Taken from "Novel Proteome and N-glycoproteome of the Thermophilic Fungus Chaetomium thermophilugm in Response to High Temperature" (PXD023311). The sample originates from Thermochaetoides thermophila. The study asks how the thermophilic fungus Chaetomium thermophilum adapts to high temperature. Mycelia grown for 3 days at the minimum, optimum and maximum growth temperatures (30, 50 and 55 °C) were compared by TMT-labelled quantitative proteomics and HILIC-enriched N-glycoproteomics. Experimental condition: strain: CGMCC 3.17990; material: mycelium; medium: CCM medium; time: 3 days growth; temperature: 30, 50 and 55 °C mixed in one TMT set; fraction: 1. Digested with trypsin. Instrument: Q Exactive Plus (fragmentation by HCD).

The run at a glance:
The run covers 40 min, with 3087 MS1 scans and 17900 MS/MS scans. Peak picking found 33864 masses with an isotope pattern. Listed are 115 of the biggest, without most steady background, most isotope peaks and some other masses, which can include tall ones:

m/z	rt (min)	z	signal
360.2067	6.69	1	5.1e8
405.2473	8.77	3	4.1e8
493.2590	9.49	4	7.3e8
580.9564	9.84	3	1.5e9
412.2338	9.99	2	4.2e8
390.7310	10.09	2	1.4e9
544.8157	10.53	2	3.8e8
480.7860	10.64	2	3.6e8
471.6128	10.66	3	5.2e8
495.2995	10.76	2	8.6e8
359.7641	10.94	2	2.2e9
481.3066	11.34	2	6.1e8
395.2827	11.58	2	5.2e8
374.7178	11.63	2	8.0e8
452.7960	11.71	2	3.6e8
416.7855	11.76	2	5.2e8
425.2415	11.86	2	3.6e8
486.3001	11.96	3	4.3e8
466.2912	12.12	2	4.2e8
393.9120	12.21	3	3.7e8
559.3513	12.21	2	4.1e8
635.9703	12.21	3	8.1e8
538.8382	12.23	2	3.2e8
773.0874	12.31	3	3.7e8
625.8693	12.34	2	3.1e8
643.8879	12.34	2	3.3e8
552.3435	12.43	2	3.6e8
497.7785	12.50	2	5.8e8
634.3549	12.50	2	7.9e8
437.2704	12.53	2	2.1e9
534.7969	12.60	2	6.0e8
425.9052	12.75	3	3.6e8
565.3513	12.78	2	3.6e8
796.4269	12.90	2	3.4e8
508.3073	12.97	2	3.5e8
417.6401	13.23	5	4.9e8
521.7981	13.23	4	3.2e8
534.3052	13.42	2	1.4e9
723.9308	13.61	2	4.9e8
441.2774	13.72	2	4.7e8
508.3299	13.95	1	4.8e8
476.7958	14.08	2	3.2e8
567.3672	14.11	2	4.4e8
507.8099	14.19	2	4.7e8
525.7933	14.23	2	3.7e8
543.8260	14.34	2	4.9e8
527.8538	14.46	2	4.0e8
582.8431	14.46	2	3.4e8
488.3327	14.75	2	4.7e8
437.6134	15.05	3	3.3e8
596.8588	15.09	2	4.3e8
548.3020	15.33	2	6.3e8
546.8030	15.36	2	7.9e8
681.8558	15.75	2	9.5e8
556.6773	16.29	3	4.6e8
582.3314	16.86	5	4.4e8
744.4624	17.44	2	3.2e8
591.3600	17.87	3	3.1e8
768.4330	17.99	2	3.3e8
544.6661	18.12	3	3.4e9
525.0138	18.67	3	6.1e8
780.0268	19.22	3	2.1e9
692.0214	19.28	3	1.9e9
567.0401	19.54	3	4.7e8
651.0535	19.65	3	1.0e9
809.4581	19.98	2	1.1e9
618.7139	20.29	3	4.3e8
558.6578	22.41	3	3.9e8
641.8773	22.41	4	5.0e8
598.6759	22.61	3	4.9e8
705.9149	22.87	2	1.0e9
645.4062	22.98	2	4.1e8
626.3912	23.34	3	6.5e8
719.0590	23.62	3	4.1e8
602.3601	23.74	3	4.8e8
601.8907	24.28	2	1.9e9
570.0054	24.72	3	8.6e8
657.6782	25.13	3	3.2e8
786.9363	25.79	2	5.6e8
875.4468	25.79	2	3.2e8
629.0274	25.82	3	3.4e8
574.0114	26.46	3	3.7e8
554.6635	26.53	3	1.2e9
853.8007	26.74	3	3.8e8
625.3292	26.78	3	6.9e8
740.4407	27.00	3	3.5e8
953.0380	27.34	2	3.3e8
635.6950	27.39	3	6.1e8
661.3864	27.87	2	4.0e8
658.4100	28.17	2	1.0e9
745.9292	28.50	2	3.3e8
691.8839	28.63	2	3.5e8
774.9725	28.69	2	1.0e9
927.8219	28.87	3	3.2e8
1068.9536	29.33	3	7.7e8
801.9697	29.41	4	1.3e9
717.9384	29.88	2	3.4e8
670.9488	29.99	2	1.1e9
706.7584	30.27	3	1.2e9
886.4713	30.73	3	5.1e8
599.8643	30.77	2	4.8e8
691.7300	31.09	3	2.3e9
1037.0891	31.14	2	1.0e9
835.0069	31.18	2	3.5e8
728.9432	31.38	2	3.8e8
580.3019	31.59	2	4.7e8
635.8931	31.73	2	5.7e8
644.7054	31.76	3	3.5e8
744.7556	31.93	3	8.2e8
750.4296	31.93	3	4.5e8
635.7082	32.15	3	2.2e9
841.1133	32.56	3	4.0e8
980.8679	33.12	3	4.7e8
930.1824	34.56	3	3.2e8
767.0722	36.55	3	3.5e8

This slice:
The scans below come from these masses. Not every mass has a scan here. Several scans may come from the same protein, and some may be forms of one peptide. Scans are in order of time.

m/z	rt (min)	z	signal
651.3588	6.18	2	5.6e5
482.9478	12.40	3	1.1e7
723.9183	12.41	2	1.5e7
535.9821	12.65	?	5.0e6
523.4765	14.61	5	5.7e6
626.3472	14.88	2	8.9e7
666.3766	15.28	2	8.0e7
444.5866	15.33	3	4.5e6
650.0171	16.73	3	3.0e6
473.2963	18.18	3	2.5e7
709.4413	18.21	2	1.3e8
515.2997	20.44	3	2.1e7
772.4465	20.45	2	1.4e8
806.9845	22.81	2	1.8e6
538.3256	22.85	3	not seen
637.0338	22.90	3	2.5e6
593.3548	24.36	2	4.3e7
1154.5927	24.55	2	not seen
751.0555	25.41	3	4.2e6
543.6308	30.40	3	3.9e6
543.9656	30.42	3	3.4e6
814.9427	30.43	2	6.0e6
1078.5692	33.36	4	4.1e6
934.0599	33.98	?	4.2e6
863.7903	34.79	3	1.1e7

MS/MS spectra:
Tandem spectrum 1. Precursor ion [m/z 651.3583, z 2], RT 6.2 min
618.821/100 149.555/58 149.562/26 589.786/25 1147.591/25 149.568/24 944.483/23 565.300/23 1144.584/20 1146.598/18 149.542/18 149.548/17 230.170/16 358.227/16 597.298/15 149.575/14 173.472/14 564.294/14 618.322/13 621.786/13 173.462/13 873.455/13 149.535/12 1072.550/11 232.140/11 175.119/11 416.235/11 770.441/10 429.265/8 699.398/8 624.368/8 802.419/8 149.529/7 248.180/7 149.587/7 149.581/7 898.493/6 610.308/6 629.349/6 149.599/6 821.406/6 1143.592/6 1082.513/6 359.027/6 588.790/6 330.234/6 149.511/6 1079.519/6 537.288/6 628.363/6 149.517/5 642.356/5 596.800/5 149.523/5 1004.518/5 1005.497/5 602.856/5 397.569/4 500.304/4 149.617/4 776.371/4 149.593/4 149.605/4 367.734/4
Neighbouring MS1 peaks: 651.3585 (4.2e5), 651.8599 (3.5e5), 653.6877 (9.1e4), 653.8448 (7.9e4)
Match: (+229.16)-QAAGAAAQQTR
Conf.: 0.99
Runners-up: n/a
Assignments: [(175.119, "y1"), (230.170, "cleaved tag"), (330.234, "a1"), (358.227, "b1"), (429.265, "b2"), (500.304, "b3"), (628.363, "b5"), (642.356, "precursor-H2O 2+"), (699.398, "b6"), (770.441, "b7"), (802.419, "y8"), (873.455, "y9"), (898.493, "b8"), (944.483, "y10")]

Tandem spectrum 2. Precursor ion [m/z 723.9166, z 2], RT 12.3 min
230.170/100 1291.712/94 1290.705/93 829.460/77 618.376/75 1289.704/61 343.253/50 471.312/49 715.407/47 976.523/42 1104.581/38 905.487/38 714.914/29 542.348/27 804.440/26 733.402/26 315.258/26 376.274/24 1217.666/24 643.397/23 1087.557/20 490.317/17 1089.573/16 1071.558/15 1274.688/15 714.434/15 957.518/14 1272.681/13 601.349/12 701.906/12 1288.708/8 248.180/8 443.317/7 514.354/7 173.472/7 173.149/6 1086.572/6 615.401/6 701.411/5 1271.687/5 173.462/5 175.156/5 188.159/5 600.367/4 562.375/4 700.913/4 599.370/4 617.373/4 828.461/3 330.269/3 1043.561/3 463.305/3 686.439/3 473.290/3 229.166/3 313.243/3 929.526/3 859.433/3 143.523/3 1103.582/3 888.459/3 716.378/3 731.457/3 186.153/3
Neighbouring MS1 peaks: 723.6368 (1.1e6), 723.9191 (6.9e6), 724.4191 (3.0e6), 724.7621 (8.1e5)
Match: (+229.16)-LQATADQNK(+229.16)
Conf.: 0.99
Runners-up: n/a
Assignments: [(230.170, "cleaved tag"), (315.258, "a1"), (343.253, "b1"), (376.274, "y1"), (443.317, "a2"), (471.312, "b2"), (473.290, "y2-NH3"), (490.317, "y2"), (514.354, "a3"), (542.348, "b3"), (600.367, "y3-H2O"), (601.349, "y3-NH3"), (615.401, "a4"), (618.376, "y3"), (643.397, "b4"), (686.439, "a5"), (714.434, "b5"), (714.914, "precursor-H2O 2+"), (715.407, "precursor-NH3 2+"), (716.378, "y4-NH3"), (733.402, "y4"), (804.440, "y5"), (829.460, "b6"), (888.459, "y6-NH3"), (905.487, "y6"), (929.526, "a7"), (957.518, "b7"), (976.523, "y7"), (1043.561, "a8"), (1071.558, "b8"), (1086.572, "y8-H2O"), (1087.557, "y8-NH3"), (1104.581, "y8")]

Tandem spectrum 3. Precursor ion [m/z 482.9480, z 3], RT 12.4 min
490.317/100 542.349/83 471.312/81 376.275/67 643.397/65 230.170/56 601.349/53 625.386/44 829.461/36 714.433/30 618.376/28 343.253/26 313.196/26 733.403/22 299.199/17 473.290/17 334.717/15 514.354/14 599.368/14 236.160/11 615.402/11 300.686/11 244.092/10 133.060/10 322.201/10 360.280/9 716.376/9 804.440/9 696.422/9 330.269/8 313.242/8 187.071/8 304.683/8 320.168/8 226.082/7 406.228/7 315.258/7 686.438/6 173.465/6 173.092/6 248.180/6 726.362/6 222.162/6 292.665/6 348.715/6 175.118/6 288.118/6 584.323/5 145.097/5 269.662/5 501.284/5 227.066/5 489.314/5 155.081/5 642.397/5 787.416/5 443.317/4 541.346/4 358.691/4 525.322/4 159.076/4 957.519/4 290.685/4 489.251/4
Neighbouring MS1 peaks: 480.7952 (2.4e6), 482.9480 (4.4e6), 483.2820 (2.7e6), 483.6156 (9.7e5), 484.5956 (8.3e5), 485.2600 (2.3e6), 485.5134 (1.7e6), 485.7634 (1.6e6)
Same neutral mass as scan 2, at another charge and at about the same time. Shared peaks include scan 2's b5, b6, b7, y1, y2, y3, y4 and y5.
Match: (+229.16)-LQATADQNK(+229.16)
Conf.: 0.99
Runners-up: n/a
Assignments: [(145.097, "int. AT-CO"), (155.081, "int. AT-H2O"), (159.076, "int. AD-CO"), (173.092, "int. AT"), (187.071, "int. AD"), (230.170, "cleaved tag"), (244.092, "int. DQ"), (288.118, "int. TAD"), (315.258, "a1"), (343.253, "b1"), (358.691, "y4-NH3 2+"), (376.275, "y1"), (443.317, "a2"), (471.312, "b2"), (473.290, "y2-NH3"), (490.317, "y2"), (514.354, "a3"), (525.322, "b3-NH3"), (542.349, "b3"), (601.349, "y3-NH3"), (615.402, "a4"), (618.376, "y3"), (625.386, "b4-H2O"), (643.397, "b4"), (686.438, "a5"), (696.422, "b5-H2O"), (714.433, "b5"), (716.376, "y4-NH3"), (733.403, "y4"), (787.416, "y5-NH3"), (804.440, "y5"), (829.461, "b6"), (957.519, "b7")]

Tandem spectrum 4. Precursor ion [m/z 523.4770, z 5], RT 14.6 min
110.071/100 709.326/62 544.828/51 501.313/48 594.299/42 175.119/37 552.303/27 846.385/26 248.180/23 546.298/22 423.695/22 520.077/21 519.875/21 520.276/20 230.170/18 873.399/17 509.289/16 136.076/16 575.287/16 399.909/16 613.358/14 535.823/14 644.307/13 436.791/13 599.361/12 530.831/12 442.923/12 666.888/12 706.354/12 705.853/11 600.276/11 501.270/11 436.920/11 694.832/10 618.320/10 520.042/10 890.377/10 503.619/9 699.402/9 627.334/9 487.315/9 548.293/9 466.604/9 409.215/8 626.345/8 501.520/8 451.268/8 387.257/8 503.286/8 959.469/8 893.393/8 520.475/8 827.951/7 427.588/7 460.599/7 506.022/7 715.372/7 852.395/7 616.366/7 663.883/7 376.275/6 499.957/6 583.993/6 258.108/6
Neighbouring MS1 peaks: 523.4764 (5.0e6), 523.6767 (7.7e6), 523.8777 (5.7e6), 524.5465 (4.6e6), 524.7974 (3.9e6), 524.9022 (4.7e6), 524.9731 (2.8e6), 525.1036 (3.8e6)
Match: (+229.16)-K(+229.16)WVESHTAQEIHDANYAR
Conf.: 0.99
Runners-up: n/a
Assignments: [(110.071, "Imm-H"), (136.076, "Imm-Y"), (175.119, "y1"), (230.170, "cleaved tag"), (258.108, "int. QE"), (387.257, "b2 2+"), (409.215, "y3"), (423.695, "y7 2+"), (436.791, "b3 2+"), (442.923, "b7 3+"), (466.604, "b8 3+"), (501.313, "b4 2+"), (509.289, "b9 3+"), (519.875, "precursor-H2O 5+"), (520.077, "precursor-NH3 5+"), (520.276, "precursor-NH3 5+ isotope"), (520.475, "precursor-NH3 5+ 2nd isotope"), (535.823, "b5-H2O 2+"), (544.828, "b5 2+"), (552.303, "b10 3+"), (594.299, "y5"), (600.276, "y10-NH3 2+"), (613.358, "b6 2+"), (644.307, "y11 2+"), (663.883, "b7 2+"), (694.832, "y12 2+"), (699.402, "b8 2+"), (709.326, "y6"), (827.951, "b10 2+"), (846.385, "y7"), (959.469, "y8")]

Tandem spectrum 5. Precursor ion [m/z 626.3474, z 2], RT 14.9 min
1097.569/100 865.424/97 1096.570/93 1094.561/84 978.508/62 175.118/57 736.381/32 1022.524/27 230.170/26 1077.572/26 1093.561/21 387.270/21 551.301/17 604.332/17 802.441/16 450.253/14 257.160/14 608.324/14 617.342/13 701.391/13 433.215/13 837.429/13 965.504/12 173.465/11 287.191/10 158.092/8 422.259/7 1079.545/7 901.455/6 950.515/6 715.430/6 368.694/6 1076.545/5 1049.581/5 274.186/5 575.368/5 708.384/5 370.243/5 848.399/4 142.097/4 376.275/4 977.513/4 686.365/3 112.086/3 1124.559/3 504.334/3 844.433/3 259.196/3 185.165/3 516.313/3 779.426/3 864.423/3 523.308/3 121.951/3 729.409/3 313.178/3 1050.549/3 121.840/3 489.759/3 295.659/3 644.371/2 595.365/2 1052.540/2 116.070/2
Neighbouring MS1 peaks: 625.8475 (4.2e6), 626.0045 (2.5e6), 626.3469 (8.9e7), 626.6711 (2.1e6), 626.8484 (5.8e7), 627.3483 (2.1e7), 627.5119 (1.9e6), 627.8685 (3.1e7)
Match: (+229.16)-GYTGQELVR
Conf.: 0.99
Runners-up: n/a
Assignments: [(112.086, "Imm-R-NH3"), (158.092, "y1-NH3"), (175.118, "y1"), (230.170, "cleaved tag"), (257.160, "y2-NH3"), (259.196, "a1"), (274.186, "y2"), (287.191, "b1"), (370.243, "y3-NH3"), (387.270, "y3"), (422.259, "a2"), (450.253, "b2"), (516.313, "y4"), (523.308, "a3"), (551.301, "b3"), (608.324, "b4"), (617.342, "precursor-H2O 2+"), (644.371, "y5"), (701.391, "y6"), (708.384, "a5"), (736.381, "b5"), (802.441, "y7"), (837.429, "a6"), (848.399, "b6-NH3"), (865.424, "b6"), (950.515, "a7"), (965.504, "y8"), (978.508, "b7"), (1049.581, "a8"), (1077.572, "b8")]

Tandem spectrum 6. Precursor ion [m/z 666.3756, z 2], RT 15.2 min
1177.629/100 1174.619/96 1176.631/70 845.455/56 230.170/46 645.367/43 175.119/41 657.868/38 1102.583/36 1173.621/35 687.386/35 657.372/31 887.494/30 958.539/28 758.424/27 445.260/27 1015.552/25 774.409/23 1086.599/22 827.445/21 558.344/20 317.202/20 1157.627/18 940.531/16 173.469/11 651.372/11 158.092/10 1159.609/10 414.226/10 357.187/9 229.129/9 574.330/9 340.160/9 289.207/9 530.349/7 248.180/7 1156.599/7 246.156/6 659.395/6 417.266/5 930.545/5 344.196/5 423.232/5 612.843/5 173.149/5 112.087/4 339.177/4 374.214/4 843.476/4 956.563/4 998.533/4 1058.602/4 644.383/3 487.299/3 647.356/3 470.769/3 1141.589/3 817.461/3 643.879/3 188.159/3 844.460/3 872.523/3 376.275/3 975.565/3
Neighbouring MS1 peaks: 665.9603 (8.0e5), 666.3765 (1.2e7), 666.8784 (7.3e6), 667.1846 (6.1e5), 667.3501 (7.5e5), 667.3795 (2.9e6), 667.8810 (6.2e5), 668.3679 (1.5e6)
Match: (+229.16)-SQLEASIQAR
Conf.: 0.99
Runners-up: n/a
Assignments: [(112.087, "Imm-R-NH3"), (158.092, "y1-NH3"), (175.119, "y1"), (229.129, "y2-NH3"), (230.170, "cleaved tag"), (246.156, "y2"), (289.207, "a1"), (317.202, "b1"), (357.187, "y3-NH3"), (374.214, "y3"), (417.266, "a2"), (445.260, "b2"), (487.299, "y4"), (530.349, "a3"), (558.344, "b3"), (574.330, "y5"), (645.367, "y6"), (657.372, "precursor-H2O 2+"), (657.868, "precursor-NH3 2+"), (659.395, "a4"), (687.386, "b4"), (758.424, "b5"), (774.409, "y7"), (817.461, "a6"), (827.445, "b6-H2O"), (845.455, "b6"), (887.494, "y8"), (930.545, "a7"), (940.531, "b7-H2O"), (958.539, "b7"), (998.533, "y9-NH3"), (1015.552, "y9"), (1058.602, "a8"), (1086.599, "b8"), (1157.627, "b9")]

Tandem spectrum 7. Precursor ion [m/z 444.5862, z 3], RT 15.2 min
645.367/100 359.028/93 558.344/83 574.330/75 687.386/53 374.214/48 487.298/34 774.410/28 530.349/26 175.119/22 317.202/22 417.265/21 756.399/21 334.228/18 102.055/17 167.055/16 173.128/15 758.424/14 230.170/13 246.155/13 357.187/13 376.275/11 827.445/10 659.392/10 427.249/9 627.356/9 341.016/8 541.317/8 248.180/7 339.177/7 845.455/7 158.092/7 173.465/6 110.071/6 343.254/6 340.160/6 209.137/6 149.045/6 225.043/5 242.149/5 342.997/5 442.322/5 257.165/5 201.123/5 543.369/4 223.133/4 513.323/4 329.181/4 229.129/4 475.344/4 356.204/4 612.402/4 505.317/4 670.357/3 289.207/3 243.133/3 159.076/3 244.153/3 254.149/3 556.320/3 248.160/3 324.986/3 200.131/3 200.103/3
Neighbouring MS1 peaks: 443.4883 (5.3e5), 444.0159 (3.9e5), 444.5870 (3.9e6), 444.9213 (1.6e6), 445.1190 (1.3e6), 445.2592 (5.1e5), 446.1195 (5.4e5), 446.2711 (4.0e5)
The same neutral mass as scan 6, at another charge and at about the same time. Recurring here: that scan's b6, y1, y2, y3, y4, y5, y6 and y7.
Match: (+229.16)-SQLEASIQAR
Conf.: 0.99
Runners-up: n/a
Assignments: [(102.055, "Imm-E"), (158.092, "y1-NH3"), (159.076, "int. AS"), (173.128, "int. SI-CO"), (175.119, "y1"), (200.103, "int. QA"), (201.123, "int. SI"), (229.129, "y2-NH3"), (230.170, "cleaved tag"), (242.149, "int. QL"), (243.133, "int. LE"), (244.153, "y4 2+"), (246.155, "y2"), (289.207, "a1"), (317.202, "b1"), (329.181, "int. SIQ"), (356.204, "y3-H2O"), (357.187, "y3-NH3"), (374.214, "y3"), (417.265, "a2"), (427.249, "b2-H2O"), (487.298, "y4"), (530.349, "a3"), (541.317, "b3-NH3"), (556.320, "y5-H2O"), (558.344, "b3"), (574.330, "y5"), (627.356, "y6-H2O"), (645.367, "y6"), (659.392, "a4"), (670.357, "b4-NH3"), (687.386, "b4"), (756.399, "y7-H2O"), (758.424, "b5"), (774.410, "y7"), (827.445, "b6-H2O"), (845.455, "b6")]

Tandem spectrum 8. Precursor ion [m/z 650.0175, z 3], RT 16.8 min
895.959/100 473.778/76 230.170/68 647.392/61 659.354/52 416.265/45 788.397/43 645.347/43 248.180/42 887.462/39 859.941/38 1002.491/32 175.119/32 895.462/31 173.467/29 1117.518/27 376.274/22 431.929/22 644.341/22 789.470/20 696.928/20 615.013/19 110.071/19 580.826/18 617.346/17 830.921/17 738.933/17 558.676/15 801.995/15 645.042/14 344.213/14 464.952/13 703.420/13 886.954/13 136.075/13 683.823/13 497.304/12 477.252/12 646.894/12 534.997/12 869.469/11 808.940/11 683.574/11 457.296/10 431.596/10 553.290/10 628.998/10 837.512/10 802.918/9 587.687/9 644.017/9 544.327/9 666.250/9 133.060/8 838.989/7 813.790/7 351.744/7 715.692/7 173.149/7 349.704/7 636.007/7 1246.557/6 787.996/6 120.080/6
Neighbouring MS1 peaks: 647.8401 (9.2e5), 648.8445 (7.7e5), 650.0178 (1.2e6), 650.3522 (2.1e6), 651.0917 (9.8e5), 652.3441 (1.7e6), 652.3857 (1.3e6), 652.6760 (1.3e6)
Match: (+229.16)-NLSDEVDDE(+57.02)K(+229.16)LR
Conf.: 0.70
Runners-up: something else (prob. 0.30)
Assignments: [(175.119, "y1"), (230.170, "cleaved tag"), (344.213, "b1"), (416.265, "y4 2+"), (457.296, "b2"), (473.778, "y5 2+"), (544.327, "b3"), (580.826, "y7 2+"), (644.017, "precursor-H2O 3+"), (644.341, "precursor-NH3 3+"), (645.347, "y8 2+"), (659.354, "b4"), (788.397, "b5"), (802.918, "y11 2+"), (830.921, "b10 2+"), (887.462, "b6"), (1002.491, "b7"), (1117.518, "b8")]

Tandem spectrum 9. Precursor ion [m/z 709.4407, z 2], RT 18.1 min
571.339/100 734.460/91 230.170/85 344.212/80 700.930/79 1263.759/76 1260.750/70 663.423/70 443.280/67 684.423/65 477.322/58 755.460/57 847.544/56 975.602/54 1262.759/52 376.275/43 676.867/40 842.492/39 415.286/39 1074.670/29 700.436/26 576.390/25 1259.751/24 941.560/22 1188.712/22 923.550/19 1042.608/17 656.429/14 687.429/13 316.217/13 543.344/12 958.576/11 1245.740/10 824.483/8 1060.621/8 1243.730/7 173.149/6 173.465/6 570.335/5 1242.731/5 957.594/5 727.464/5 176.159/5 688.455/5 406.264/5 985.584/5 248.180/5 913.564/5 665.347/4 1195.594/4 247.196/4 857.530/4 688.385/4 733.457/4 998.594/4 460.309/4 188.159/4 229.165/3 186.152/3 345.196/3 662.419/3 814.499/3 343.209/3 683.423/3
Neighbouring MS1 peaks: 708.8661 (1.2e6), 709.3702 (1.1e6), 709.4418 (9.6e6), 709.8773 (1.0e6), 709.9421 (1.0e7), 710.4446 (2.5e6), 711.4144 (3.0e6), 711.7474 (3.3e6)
Match: (+229.16)-NVQLASVTK(+229.16)
Conf.: 0.99
Runners-up: n/a
Assignments: [(230.170, "cleaved tag"), (316.217, "a1"), (344.212, "b1"), (376.275, "y1"), (415.286, "a2"), (443.280, "b2"), (477.322, "y2"), (543.344, "a3"), (571.339, "b3"), (576.390, "y3"), (656.429, "a4"), (663.423, "y4"), (684.423, "b4"), (700.436, "precursor-H2O 2+"), (700.930, "precursor-NH3 2+"), (727.464, "a5"), (734.460, "y5"), (755.460, "b5"), (814.499, "a6"), (824.483, "b6-H2O"), (842.492, "b6"), (847.544, "y6"), (913.564, "a7"), (923.550, "b7-H2O"), (941.560, "b7"), (957.594, "y7-H2O"), (958.576, "y7-NH3"), (975.602, "y7"), (1042.608, "b8"), (1074.670, "y8")]

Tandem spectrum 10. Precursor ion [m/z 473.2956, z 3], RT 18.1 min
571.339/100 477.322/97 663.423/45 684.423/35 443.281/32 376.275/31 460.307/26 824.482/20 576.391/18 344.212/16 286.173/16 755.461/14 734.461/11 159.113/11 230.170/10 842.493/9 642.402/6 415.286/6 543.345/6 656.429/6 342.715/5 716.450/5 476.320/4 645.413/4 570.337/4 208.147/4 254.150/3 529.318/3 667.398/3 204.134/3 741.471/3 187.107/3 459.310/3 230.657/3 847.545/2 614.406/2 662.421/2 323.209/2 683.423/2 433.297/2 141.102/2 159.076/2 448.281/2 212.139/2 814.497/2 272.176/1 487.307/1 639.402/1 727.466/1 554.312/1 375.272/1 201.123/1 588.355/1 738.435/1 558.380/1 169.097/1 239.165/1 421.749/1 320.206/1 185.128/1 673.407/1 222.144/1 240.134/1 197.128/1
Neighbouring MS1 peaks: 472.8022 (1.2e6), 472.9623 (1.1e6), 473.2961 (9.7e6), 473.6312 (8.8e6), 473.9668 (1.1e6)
Same neutral mass as scan 9, in a different charge state and at about the same time. Shared peaks include scan 9's b5, b6, y1, y2, y3, y4, y5 and y6.
Match: (+229.16)-NVQLASVTK(+229.16)
Conf.: 0.99
Runners-up: n/a
Assignments: [(159.076, "int. AS"), (159.113, "int. SV-CO"), (169.097, "int. SV-H2O"), (185.128, "int. LA"), (187.107, "int. SV"), (201.123, "int. VT"), (230.170, "cleaved tag"), (239.165, "y2 2+"), (323.209, "y4-H2O 2+"), (344.212, "b1"), (376.275, "y1"), (415.286, "a2"), (443.281, "b2"), (459.310, "y2-H2O"), (477.322, "y2"), (543.345, "a3"), (554.312, "b3-NH3"), (558.380, "y3-H2O"), (571.339, "b3"), (576.391, "y3"), (645.413, "y4-H2O"), (656.429, "a4"), (663.423, "y4"), (667.398, "b4-NH3"), (684.423, "b4"), (716.450, "y5-H2O"), (727.466, "a5"), (734.461, "y5"), (738.435, "b5-NH3"), (755.461, "b5"), (814.497, "a6"), (824.482, "b6-H2O"), (842.493, "b6"), (847.545, "y6")]

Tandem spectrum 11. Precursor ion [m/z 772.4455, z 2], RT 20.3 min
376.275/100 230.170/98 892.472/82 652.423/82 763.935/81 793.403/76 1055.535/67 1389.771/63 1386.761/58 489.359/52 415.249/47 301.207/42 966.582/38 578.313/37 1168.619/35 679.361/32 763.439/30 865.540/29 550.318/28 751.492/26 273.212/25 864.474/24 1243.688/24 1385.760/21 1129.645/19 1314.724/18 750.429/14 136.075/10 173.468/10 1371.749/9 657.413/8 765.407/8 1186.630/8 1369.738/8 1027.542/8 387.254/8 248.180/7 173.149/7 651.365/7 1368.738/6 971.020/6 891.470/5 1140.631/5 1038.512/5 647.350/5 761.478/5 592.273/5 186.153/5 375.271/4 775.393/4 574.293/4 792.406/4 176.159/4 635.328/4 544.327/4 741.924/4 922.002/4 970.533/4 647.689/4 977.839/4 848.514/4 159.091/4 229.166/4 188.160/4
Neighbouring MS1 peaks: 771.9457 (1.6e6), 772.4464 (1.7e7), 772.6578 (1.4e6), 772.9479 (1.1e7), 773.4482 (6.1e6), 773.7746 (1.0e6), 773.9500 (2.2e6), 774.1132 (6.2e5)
Match: (+229.16)-ANYTNVYIK(+229.16)
Conf.: 0.99
Runners-up: n/a
Assignments: [(136.075, "Imm-Y"), (230.170, "cleaved tag"), (273.212, "a1"), (301.207, "b1"), (376.275, "y1"), (387.254, "a2"), (415.249, "b2"), (489.359, "y2"), (550.318, "a3"), (578.313, "b3"), (651.365, "a4"), (652.423, "y3"), (679.361, "b4"), (751.492, "y4"), (763.439, "precursor-H2O 2+"), (763.935, "precursor-NH3 2+"), (765.407, "a5"), (775.393, "b5-H2O"), (793.403, "b5"), (848.514, "y5-NH3"), (864.474, "a6"), (865.540, "y5"), (892.472, "b6"), (966.582, "y6"), (1027.542, "a7"), (1038.512, "b7-NH3"), (1055.535, "b7"), (1129.645, "y7"), (1140.631, "a8"), (1168.619, "b8"), (1243.688, "y8")]

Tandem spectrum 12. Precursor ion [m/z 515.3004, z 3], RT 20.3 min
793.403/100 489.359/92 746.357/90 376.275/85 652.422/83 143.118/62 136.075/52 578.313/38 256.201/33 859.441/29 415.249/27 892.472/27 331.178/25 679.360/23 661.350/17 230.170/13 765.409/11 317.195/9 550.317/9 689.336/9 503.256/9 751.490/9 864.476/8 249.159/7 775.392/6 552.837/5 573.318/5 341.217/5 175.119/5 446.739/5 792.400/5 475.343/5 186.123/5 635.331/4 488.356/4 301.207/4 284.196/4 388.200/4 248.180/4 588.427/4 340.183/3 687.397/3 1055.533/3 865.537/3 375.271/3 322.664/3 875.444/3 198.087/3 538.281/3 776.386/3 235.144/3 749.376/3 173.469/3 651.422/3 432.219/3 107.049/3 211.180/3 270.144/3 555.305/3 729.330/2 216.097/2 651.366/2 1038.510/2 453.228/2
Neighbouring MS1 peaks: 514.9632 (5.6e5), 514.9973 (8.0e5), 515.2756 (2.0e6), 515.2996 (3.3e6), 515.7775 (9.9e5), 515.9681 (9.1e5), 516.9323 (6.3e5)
Same neutral mass as scan 11, at another charge and at about the same time. Recurring here: that scan's b5, b6, b7, y1, y2, y3, y4 and y5.
Match: (+229.16)-ANYTNVYIK(+229.16)
Conf.: 0.99
Runners-up: n/a
Assignments: [(136.075, "Imm-Y"), (198.087, "int. TN-H2O"), (216.097, "int. TN"), (230.170, "cleaved tag"), (301.207, "b1"), (376.275, "y1"), (415.249, "b2"), (489.359, "y2"), (550.317, "a3"), (578.313, "b3"), (651.366, "a4"), (652.422, "y3"), (661.350, "b4-H2O"), (679.360, "b4"), (751.490, "y4"), (765.409, "a5"), (775.392, "b5-H2O"), (793.403, "b5"), (864.476, "a6"), (865.537, "y5"), (875.444, "b6-NH3"), (892.472, "b6"), (1038.510, "b7-NH3"), (1055.533, "b7")]

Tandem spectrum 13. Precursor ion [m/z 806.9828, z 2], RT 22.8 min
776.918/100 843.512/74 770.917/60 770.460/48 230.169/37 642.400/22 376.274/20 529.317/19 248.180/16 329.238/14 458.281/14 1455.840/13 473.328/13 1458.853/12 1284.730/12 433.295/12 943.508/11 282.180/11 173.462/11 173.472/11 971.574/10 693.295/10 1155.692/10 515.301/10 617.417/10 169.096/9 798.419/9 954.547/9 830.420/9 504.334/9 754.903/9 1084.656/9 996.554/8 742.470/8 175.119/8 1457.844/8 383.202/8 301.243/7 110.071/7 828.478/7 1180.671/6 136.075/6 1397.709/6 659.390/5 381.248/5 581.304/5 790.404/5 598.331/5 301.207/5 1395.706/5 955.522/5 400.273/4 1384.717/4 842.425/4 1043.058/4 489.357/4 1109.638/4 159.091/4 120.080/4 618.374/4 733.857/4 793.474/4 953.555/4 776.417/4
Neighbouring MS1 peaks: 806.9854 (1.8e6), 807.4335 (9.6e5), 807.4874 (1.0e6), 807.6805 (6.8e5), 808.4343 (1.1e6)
Match: (+229.16)-VQ(+0.98)ALQPELAGK(+229.16)
Conf.: 0.99
Runners-up: n/a
Assignments: [(230.169, "cleaved tag"), (301.243, "a1"), (329.238, "b1"), (376.274, "y1"), (433.295, "y2"), (458.281, "b2"), (504.334, "y3"), (529.317, "b3"), (617.417, "y4"), (642.400, "b4"), (742.470, "a5"), (770.460, "b5"), (843.512, "y6"), (953.555, "y7-H2O"), (954.547, "y7-NH3"), (971.574, "y7"), (996.554, "b7"), (1084.656, "y8"), (1109.638, "b8"), (1155.692, "y9"), (1180.671, "b9"), (1284.730, "y10")]

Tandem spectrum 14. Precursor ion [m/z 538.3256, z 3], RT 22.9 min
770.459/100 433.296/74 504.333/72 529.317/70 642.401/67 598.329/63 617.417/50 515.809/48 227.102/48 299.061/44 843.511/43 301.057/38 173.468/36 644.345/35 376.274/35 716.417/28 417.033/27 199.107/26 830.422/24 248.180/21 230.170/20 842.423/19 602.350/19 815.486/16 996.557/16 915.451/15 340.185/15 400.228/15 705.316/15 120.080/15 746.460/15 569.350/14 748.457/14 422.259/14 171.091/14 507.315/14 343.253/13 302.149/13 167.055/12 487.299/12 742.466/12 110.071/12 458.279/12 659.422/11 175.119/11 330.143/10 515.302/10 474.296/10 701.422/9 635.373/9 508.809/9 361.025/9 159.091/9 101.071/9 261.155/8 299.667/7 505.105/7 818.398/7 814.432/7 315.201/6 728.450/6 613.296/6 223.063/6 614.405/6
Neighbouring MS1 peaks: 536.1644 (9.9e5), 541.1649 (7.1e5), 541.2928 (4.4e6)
Same neutral mass as scan 13, in a different charge state and at about the same time. Recurring here: that scan's b4, b5, b7, y1, y2, y3, y4 and y6.
Match: (+229.16)-VQ(+0.98)ALQPELAGK(+229.16)
Conf.: 0.98
Runners-up: n/a
Assignments: [(101.071, "Imm-Q"), (199.107, "int. PE-CO"), (227.102, "int. PE"), (230.170, "cleaved tag"), (340.185, "int. PEL"), (376.274, "y1"), (422.259, "y6 2+"), (433.296, "y2"), (458.279, "b2"), (504.333, "y3"), (529.317, "b3"), (614.405, "a4"), (617.417, "y4"), (642.401, "b4"), (728.450, "y5-H2O"), (742.466, "a5"), (746.460, "y5"), (770.459, "b5"), (843.511, "y6"), (996.557, "b7")]

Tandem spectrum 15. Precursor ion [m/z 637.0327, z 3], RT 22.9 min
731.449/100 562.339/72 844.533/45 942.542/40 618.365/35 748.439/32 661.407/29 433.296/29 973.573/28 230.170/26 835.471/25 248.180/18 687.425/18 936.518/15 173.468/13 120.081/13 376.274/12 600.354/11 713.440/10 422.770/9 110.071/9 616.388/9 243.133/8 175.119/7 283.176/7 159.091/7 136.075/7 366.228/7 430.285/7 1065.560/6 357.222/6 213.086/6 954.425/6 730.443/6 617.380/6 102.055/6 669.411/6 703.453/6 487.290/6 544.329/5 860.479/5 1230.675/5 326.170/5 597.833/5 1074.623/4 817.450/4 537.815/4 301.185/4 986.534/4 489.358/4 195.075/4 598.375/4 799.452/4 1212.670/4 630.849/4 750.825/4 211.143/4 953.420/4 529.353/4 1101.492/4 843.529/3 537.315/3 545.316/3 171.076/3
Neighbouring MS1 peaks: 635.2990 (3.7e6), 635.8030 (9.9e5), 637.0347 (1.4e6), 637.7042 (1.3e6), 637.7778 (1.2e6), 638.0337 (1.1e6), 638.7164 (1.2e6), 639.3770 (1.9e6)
Match: (+229.16)-VTSTLLETSSVE(+57.02)K(+229.16)
Conf.: 0.90
Runners-up: n/a
Assignments: [(102.055, "Imm-E"), (230.170, "cleaved tag"), (243.133, "int. LE"), (376.274, "y1"), (430.285, "b2"), (544.329, "y2-H2O"), (545.316, "y2-NH3"), (562.339, "y2"), (600.354, "b4-H2O"), (618.365, "b4"), (661.407, "y3"), (703.453, "a5"), (713.440, "b5-H2O"), (731.449, "b5"), (748.439, "y4"), (835.471, "y5"), (844.533, "b6"), (936.518, "y6"), (973.573, "b7"), (1065.560, "y7"), (1074.623, "b8"), (1230.675, "b10-H2O")]

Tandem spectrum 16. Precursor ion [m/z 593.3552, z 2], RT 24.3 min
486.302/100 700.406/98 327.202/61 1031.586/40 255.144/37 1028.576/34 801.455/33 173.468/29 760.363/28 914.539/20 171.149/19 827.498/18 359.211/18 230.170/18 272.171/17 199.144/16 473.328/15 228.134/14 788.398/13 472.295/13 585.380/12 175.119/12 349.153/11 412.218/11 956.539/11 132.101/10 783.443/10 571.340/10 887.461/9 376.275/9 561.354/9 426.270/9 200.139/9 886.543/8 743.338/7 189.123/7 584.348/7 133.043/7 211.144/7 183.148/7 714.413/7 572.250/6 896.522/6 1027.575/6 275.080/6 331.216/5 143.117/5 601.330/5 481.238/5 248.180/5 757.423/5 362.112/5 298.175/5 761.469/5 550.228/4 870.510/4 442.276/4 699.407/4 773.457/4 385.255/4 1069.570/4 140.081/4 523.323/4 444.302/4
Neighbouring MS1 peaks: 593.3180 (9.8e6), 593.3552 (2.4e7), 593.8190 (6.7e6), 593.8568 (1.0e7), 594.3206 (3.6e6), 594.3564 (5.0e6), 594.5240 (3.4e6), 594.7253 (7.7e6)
Match: (+229.16)-ELLDTLPR
Conf.: 0.99
Runners-up: n/a
Assignments: [(175.119, "y1"), (183.148, "int. LP-CO"), (211.144, "int. LP"), (230.170, "cleaved tag"), (255.144, "y2-NH3"), (272.171, "y2"), (331.216, "a1"), (359.211, "b1"), (385.255, "y3"), (444.302, "a2"), (472.295, "b2"), (486.302, "y4"), (584.348, "precursor-H2O 2+"), (585.380, "b3"), (601.330, "y5"), (700.406, "b4"), (714.413, "y6"), (773.457, "a5"), (783.443, "b5-H2O"), (801.455, "b5"), (827.498, "y7"), (886.543, "a6"), (896.522, "b6-H2O"), (914.539, "b6")]

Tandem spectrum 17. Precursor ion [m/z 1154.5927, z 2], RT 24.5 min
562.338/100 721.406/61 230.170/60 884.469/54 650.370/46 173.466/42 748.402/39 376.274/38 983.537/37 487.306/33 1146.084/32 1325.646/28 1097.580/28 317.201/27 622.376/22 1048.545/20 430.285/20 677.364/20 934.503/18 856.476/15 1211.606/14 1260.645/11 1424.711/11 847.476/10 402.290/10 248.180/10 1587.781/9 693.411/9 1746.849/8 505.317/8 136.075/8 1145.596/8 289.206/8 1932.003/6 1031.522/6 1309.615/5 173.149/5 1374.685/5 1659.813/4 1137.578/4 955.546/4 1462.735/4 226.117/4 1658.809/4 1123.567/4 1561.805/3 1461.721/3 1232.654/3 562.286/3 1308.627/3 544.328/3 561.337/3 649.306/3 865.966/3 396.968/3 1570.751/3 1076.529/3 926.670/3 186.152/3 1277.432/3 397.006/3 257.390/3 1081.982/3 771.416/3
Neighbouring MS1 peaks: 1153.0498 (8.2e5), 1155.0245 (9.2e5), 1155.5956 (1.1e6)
Match: (+229.16)-SLGYAYVNYNSVADGEK(+229.16)
Conf.: 0.99
Runners-up: n/a
Assignments: [(136.075, "Imm-Y"), (230.170, "cleaved tag"), (289.206, "a1"), (317.201, "b1"), (376.274, "y1"), (402.290, "a2"), (430.285, "b2"), (487.306, "b3"), (505.317, "y2"), (544.328, "y3-H2O"), (562.338, "y3"), (622.376, "a4"), (650.370, "b4"), (677.364, "y4"), (693.411, "a5"), (721.406, "b5"), (748.402, "y5"), (847.476, "y6"), (856.476, "a6"), (884.469, "b6"), (934.503, "y7"), (955.546, "a7"), (983.537, "b7"), (1031.522, "y8-NH3"), (1048.545, "y8"), (1097.580, "b8"), (1145.596, "precursor-H2O 2+"), (1146.084, "precursor-NH3 2+"), (1211.606, "y9"), (1232.654, "a9"), (1260.645, "b9"), (1308.627, "y10-NH3"), (1325.646, "y10"), (1374.685, "b10"), (1424.711, "y11"), (1461.721, "b11"), (1462.735, "b11 isotope"), (1570.751, "y12-NH3"), (1587.781, "y12"), (1658.809, "y13"), (1659.813, "y13 isotope"), (1746.849, "b14")]

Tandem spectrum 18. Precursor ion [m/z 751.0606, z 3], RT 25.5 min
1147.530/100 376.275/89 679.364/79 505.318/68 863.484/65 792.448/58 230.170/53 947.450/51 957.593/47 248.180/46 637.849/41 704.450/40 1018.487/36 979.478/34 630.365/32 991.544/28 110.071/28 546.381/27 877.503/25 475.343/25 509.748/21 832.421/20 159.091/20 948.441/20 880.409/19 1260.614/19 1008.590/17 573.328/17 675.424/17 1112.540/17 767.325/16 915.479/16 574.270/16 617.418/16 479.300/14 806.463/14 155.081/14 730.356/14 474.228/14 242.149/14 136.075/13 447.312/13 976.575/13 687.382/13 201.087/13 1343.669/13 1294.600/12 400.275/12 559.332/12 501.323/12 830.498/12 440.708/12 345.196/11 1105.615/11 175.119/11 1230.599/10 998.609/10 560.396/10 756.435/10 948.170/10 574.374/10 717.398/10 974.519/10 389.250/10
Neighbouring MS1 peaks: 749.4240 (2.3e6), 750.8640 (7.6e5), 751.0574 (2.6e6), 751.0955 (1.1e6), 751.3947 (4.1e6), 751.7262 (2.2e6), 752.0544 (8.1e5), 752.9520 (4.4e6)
Match: (+229.16)-EM(+15.99)M(+15.99)NLVWEPGVSAAVK(+229.16)
Conf.: 0.90
Runners-up: n/a
Assignments: [(159.091, "Imm-W"), (230.170, "cleaved tag"), (242.149, "int. AAV"), (376.275, "y1"), (475.343, "y2"), (479.300, "y8 2+"), (546.381, "y3"), (617.418, "y4"), (704.450, "y5"), (767.325, "b4"), (880.409, "b5"), (915.479, "b6-CH4SO"), (957.593, "y8"), (979.478, "b6"), (1230.599, "b8-CH4SO"), (1294.600, "b8")]

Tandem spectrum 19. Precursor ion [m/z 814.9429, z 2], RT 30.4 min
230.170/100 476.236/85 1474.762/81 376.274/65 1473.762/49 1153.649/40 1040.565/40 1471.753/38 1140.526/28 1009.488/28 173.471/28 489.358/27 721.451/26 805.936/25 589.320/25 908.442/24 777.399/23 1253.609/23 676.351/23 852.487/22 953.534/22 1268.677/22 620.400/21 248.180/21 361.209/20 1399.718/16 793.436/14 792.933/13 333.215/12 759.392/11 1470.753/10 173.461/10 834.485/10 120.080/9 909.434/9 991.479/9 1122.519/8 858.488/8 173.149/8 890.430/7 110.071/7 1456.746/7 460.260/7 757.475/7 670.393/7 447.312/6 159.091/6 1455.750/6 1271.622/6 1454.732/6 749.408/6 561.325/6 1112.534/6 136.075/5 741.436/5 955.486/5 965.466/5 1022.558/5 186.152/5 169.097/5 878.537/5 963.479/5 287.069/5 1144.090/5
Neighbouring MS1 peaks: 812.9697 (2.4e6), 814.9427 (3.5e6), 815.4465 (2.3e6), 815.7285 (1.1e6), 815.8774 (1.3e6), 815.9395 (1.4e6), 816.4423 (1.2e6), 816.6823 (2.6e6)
Match: (+229.16)-MDLSTMTMLK(+229.16)
Conf.: 0.99
Runners-up: n/a
Assignments: [(230.170, "cleaved tag"), (333.215, "a1"), (361.209, "b1"), (376.274, "y1"), (476.236, "b2"), (489.358, "y2"), (561.325, "a3"), (589.320, "b3"), (620.400, "y3"), (676.351, "b4"), (721.451, "y4"), (749.408, "a5"), (759.392, "b5-H2O"), (777.399, "b5"), (805.936, "precursor-H2O 2+"), (852.487, "y5"), (890.430, "b6-H2O"), (908.442, "b6"), (953.534, "y6"), (991.479, "b7-H2O"), (1009.488, "b7"), (1022.558, "y7-H2O"), (1040.565, "y7"), (1112.534, "a8"), (1122.519, "b8-H2O"), (1140.526, "b8"), (1153.649, "y8"), (1253.609, "b9"), (1268.677, "y9")]

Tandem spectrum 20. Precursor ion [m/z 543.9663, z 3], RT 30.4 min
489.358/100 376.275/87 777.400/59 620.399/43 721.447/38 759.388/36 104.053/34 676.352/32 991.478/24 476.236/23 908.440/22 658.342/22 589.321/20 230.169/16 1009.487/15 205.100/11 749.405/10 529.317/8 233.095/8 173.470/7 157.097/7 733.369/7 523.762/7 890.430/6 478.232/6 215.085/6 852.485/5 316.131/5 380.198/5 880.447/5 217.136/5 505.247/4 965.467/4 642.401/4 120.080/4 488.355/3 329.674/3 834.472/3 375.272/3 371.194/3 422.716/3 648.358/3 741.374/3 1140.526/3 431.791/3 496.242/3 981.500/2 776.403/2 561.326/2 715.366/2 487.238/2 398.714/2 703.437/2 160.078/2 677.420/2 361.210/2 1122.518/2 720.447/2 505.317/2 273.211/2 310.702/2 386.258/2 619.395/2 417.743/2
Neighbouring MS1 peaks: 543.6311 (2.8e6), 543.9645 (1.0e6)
Match: (+229.16)-MDLSTMTMLK(+229.16) via the M+1 peak
Conf.: 0.99
Runners-up: n/a
Assignments: [(104.053, "Imm-M"), (205.100, "int. TM-CO"), (215.085, "int. TM-H2O"), (230.169, "cleaved tag"), (233.095, "int. TM"), (310.702, "y3 2+"), (361.210, "b1"), (376.275, "y1"), (417.743, "y5-H2O 2+"), (476.236, "b2"), (489.358, "y2"), (561.326, "a3"), (589.321, "b3"), (620.399, "y3"), (648.358, "a4"), (658.342, "b4-H2O"), (676.352, "b4"), (703.437, "y4-H2O"), (721.447, "y4"), (749.405, "a5"), (759.388, "b5-H2O"), (777.400, "b5"), (834.472, "y5-H2O"), (852.485, "y5"), (880.447, "a6"), (890.430, "b6-H2O"), (908.440, "b6"), (991.478, "b7-H2O"), (1009.487, "b7"), (1122.518, "b8-H2O"), (1140.526, "b8")]

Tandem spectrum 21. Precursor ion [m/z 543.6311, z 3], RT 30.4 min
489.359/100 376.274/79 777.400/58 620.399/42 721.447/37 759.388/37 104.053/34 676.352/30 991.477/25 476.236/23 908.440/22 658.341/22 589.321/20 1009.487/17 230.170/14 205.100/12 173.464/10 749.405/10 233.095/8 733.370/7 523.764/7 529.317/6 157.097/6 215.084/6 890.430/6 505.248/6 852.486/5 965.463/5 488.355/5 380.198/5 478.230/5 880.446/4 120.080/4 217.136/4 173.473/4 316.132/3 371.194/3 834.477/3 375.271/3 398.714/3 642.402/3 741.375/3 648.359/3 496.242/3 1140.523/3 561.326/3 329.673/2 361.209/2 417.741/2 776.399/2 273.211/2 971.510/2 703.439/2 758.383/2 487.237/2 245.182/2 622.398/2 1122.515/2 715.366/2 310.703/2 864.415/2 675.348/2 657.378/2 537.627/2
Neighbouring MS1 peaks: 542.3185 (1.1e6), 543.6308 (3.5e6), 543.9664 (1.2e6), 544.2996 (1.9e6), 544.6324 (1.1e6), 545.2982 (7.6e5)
The same neutral mass as scan 19, at another charge and at about the same time. The peaks in common include scan 19's b6, b7, b8, y1, y2, y3, y4 and y5.
Match: (+229.16)-MDLSTMTMLK(+229.16)
Conf.: 0.99
Runners-up: n/a
Assignments: [(104.053, "Imm-M"), (205.100, "int. TM-CO"), (215.084, "int. TM-H2O"), (230.170, "cleaved tag"), (233.095, "int. TM"), (245.182, "y2 2+"), (310.703, "y3 2+"), (361.209, "b1"), (376.274, "y1"), (417.741, "y5-H2O 2+"), (476.236, "b2"), (489.359, "y2"), (537.627, "precursor-H2O 3+"), (561.326, "a3"), (589.321, "b3"), (620.399, "y3"), (648.359, "a4"), (658.341, "b4-H2O"), (676.352, "b4"), (703.439, "y4-H2O"), (721.447, "y4"), (749.405, "a5"), (759.388, "b5-H2O"), (777.400, "b5"), (834.477, "y5-H2O"), (852.486, "y5"), (880.446, "a6"), (890.430, "b6-H2O"), (908.440, "b6"), (991.477, "b7-H2O"), (1009.487, "b7"), (1122.515, "b8-H2O"), (1140.523, "b8")]

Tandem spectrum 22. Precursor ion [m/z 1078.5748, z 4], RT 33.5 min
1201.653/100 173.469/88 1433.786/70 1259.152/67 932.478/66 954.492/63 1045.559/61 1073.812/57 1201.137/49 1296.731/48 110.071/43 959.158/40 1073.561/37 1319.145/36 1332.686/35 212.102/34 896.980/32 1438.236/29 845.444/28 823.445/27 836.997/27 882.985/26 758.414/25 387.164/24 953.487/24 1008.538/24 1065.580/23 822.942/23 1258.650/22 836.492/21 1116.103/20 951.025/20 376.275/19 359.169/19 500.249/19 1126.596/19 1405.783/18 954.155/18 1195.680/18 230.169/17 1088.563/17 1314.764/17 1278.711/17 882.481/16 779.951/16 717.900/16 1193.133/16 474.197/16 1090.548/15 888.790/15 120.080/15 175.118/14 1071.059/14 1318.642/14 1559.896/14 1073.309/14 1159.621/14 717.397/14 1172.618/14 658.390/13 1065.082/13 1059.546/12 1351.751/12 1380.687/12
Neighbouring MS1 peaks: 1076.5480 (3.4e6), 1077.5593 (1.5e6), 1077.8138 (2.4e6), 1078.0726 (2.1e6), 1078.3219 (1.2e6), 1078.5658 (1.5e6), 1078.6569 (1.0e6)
Match: no reliable match

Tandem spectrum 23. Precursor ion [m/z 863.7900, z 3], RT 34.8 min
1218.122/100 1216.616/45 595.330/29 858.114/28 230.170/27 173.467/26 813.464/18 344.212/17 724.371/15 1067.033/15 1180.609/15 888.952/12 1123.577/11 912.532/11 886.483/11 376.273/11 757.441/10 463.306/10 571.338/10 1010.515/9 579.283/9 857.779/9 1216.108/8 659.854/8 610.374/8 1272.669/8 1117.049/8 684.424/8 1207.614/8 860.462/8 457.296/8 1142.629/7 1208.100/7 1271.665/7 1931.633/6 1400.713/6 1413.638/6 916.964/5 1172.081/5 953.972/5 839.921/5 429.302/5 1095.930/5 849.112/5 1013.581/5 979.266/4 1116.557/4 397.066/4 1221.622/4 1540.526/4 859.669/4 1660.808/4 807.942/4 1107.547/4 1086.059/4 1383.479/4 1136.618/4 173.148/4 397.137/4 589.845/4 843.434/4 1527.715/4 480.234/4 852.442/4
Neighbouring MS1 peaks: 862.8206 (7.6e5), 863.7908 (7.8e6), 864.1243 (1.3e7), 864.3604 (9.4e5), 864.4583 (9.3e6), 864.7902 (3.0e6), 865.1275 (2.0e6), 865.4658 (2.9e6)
Match: (+229.16)-NINLEVTEEEFREFFSK(+229.16)
Conf.: 0.99
Runners-up: n/a
Assignments: [(230.170, "cleaved tag"), (344.212, "b1"), (376.273, "y1"), (429.302, "a2"), (457.296, "b2"), (463.306, "y2"), (571.338, "b3"), (595.330, "y7 2+"), (610.374, "y3"), (659.854, "y8 2+"), (684.424, "b4"), (724.371, "y9 2+"), (757.441, "y4"), (813.464, "b5"), (843.434, "b12-H2O 2+"), (852.442, "b12 2+"), (857.779, "precursor-H2O 3+"), (858.114, "precursor-NH3 3+"), (886.483, "y5"), (888.952, "y12 2+"), (912.532, "b6"), (916.964, "b13 2+"), (1013.581, "b7"), (1067.033, "y15 2+"), (1107.547, "b16 2+"), (1123.577, "y16 2+"), (1142.629, "b8"), (1271.665, "b9"), (1272.669, "b9 isotope"), (1400.713, "b10"), (1660.808, "y11-NH3")]

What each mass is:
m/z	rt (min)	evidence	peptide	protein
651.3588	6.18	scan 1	(+229.16)-QAAGAAAQQTR	Nicotinate-nucleotide pyrophosphorylase [carboxylating] (G0S1U1)
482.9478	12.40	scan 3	(+229.16)-LQATADQNK(+229.16)	HMG box domain-containing protein (G0S0C7)
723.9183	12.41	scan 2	(+229.16)-LQATADQNK(+229.16)	HMG box domain-containing protein (G0S0C7)
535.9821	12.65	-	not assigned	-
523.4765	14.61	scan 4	(+229.16)-K(+229.16)WVESHTAQEIHDANYAR	HMG box domain-containing protein (G0S0C7)
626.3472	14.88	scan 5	(+229.16)-GYTGQELVR	Nicotinate-nucleotide pyrophosphorylase [carboxylating] (G0S1U1)
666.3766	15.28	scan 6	(+229.16)-SQLEASIQAR	Polyadenylate-binding protein (G0SAP2)
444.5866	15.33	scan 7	(+229.16)-SQLEASIQAR	Polyadenylate-binding protein (G0SAP2)
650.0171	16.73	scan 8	(+229.16)-NLSDEVDDE(+57.02)K(+229.16)LR (uncertain)	Polyadenylate-binding protein (G0SAP2), if the peptide is right
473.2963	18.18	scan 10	(+229.16)-NVQLASVTK(+229.16)	Proteasome alpha-type subunits domain-containing protein (G0S8E5)
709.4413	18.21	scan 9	(+229.16)-NVQLASVTK(+229.16)	Proteasome alpha-type subunits domain-containing protein (G0S8E5)
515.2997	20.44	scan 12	(+229.16)-ANYTNVYIK(+229.16)	Polyadenylate-binding protein (G0SAP2)
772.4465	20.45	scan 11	(+229.16)-ANYTNVYIK(+229.16)	Polyadenylate-binding protein (G0SAP2)
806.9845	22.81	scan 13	(+229.16)-VQ(+0.98)ALQPELAGK(+229.16)	Polyadenylate-binding protein (G0SAP2)
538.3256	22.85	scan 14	(+229.16)-VQ(+0.98)ALQPELAGK(+229.16)	Polyadenylate-binding protein (G0SAP2)
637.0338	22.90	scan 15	(+229.16)-VTSTLLETSSVE(+57.02)K(+229.16)	Proteasome alpha-type subunits domain-containing protein (G0S8E5)
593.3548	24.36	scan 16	(+229.16)-ELLDTLPR	Nicotinate-nucleotide pyrophosphorylase [carboxylating] (G0S1U1)
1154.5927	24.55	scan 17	(+229.16)-SLGYAYVNYNSVADGEK(+229.16)	Polyadenylate-binding protein (G0SAP2)
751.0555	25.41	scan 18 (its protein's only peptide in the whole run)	(+229.16)-EM(+15.99)M(+15.99)NLVWEPGVSAAVK(+229.16)	TUG ubiquitin-like domain-containing protein (G0SBN2) (rests on one peptide)
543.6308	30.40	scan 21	(+229.16)-MDLSTMTMLK(+229.16)	Nicotinate-nucleotide pyrophosphorylase [carboxylating] (G0S1U1)
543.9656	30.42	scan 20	(+229.16)-MDLSTMTMLK(+229.16) via the M+1 peak	Nicotinate-nucleotide pyrophosphorylase [carboxylating] (G0S1U1)
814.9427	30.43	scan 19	(+229.16)-MDLSTMTMLK(+229.16)	Nicotinate-nucleotide pyrophosphorylase [carboxylating] (G0S1U1)
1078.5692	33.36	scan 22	not assigned	-
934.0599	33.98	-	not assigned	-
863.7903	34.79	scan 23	(+229.16)-NINLEVTEEEFREFFSK(+229.16)	Polyadenylate-binding protein (G0SAP2)

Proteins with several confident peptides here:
- Scans 1, 5, 16, 19, 20 and 21: 4 peptides of Nicotinate-nucleotide pyrophosphorylase [carboxylating] (CTHT_0014810, G0S1U1, Chaetomium thermophilum). These scans cover residues 298-305, 505-515, 569-577 and 1057-1066 of its 1194 residues.
- Scans 2, 3 and 4: 2 peptides of HMG box domain-containing protein (CTHT_0009550, G0S0C7, Chaetomium thermophilum). These scans cover residues 183-191 and 200-217 of its 305 residues.
- Scans 6, 7, 11, 12, 13, 14, 17 and 23: 5 peptides of Polyadenylate-binding protein (CTHT_0042990, G0SAP2, Chaetomium thermophilum). These scans cover residues 108-124, 246-271, 477-486 and 695-705 of its 777 residues. Scan 8 may belong here too.
- Scans 9, 10 and 15: 2 peptides of Proteasome alpha-type subunits domain-containing protein (CTHT_0029600, G0S8E5, Chaetomium thermophilum). These scans cover residues 70-82 and 231-239 of its 261 residues.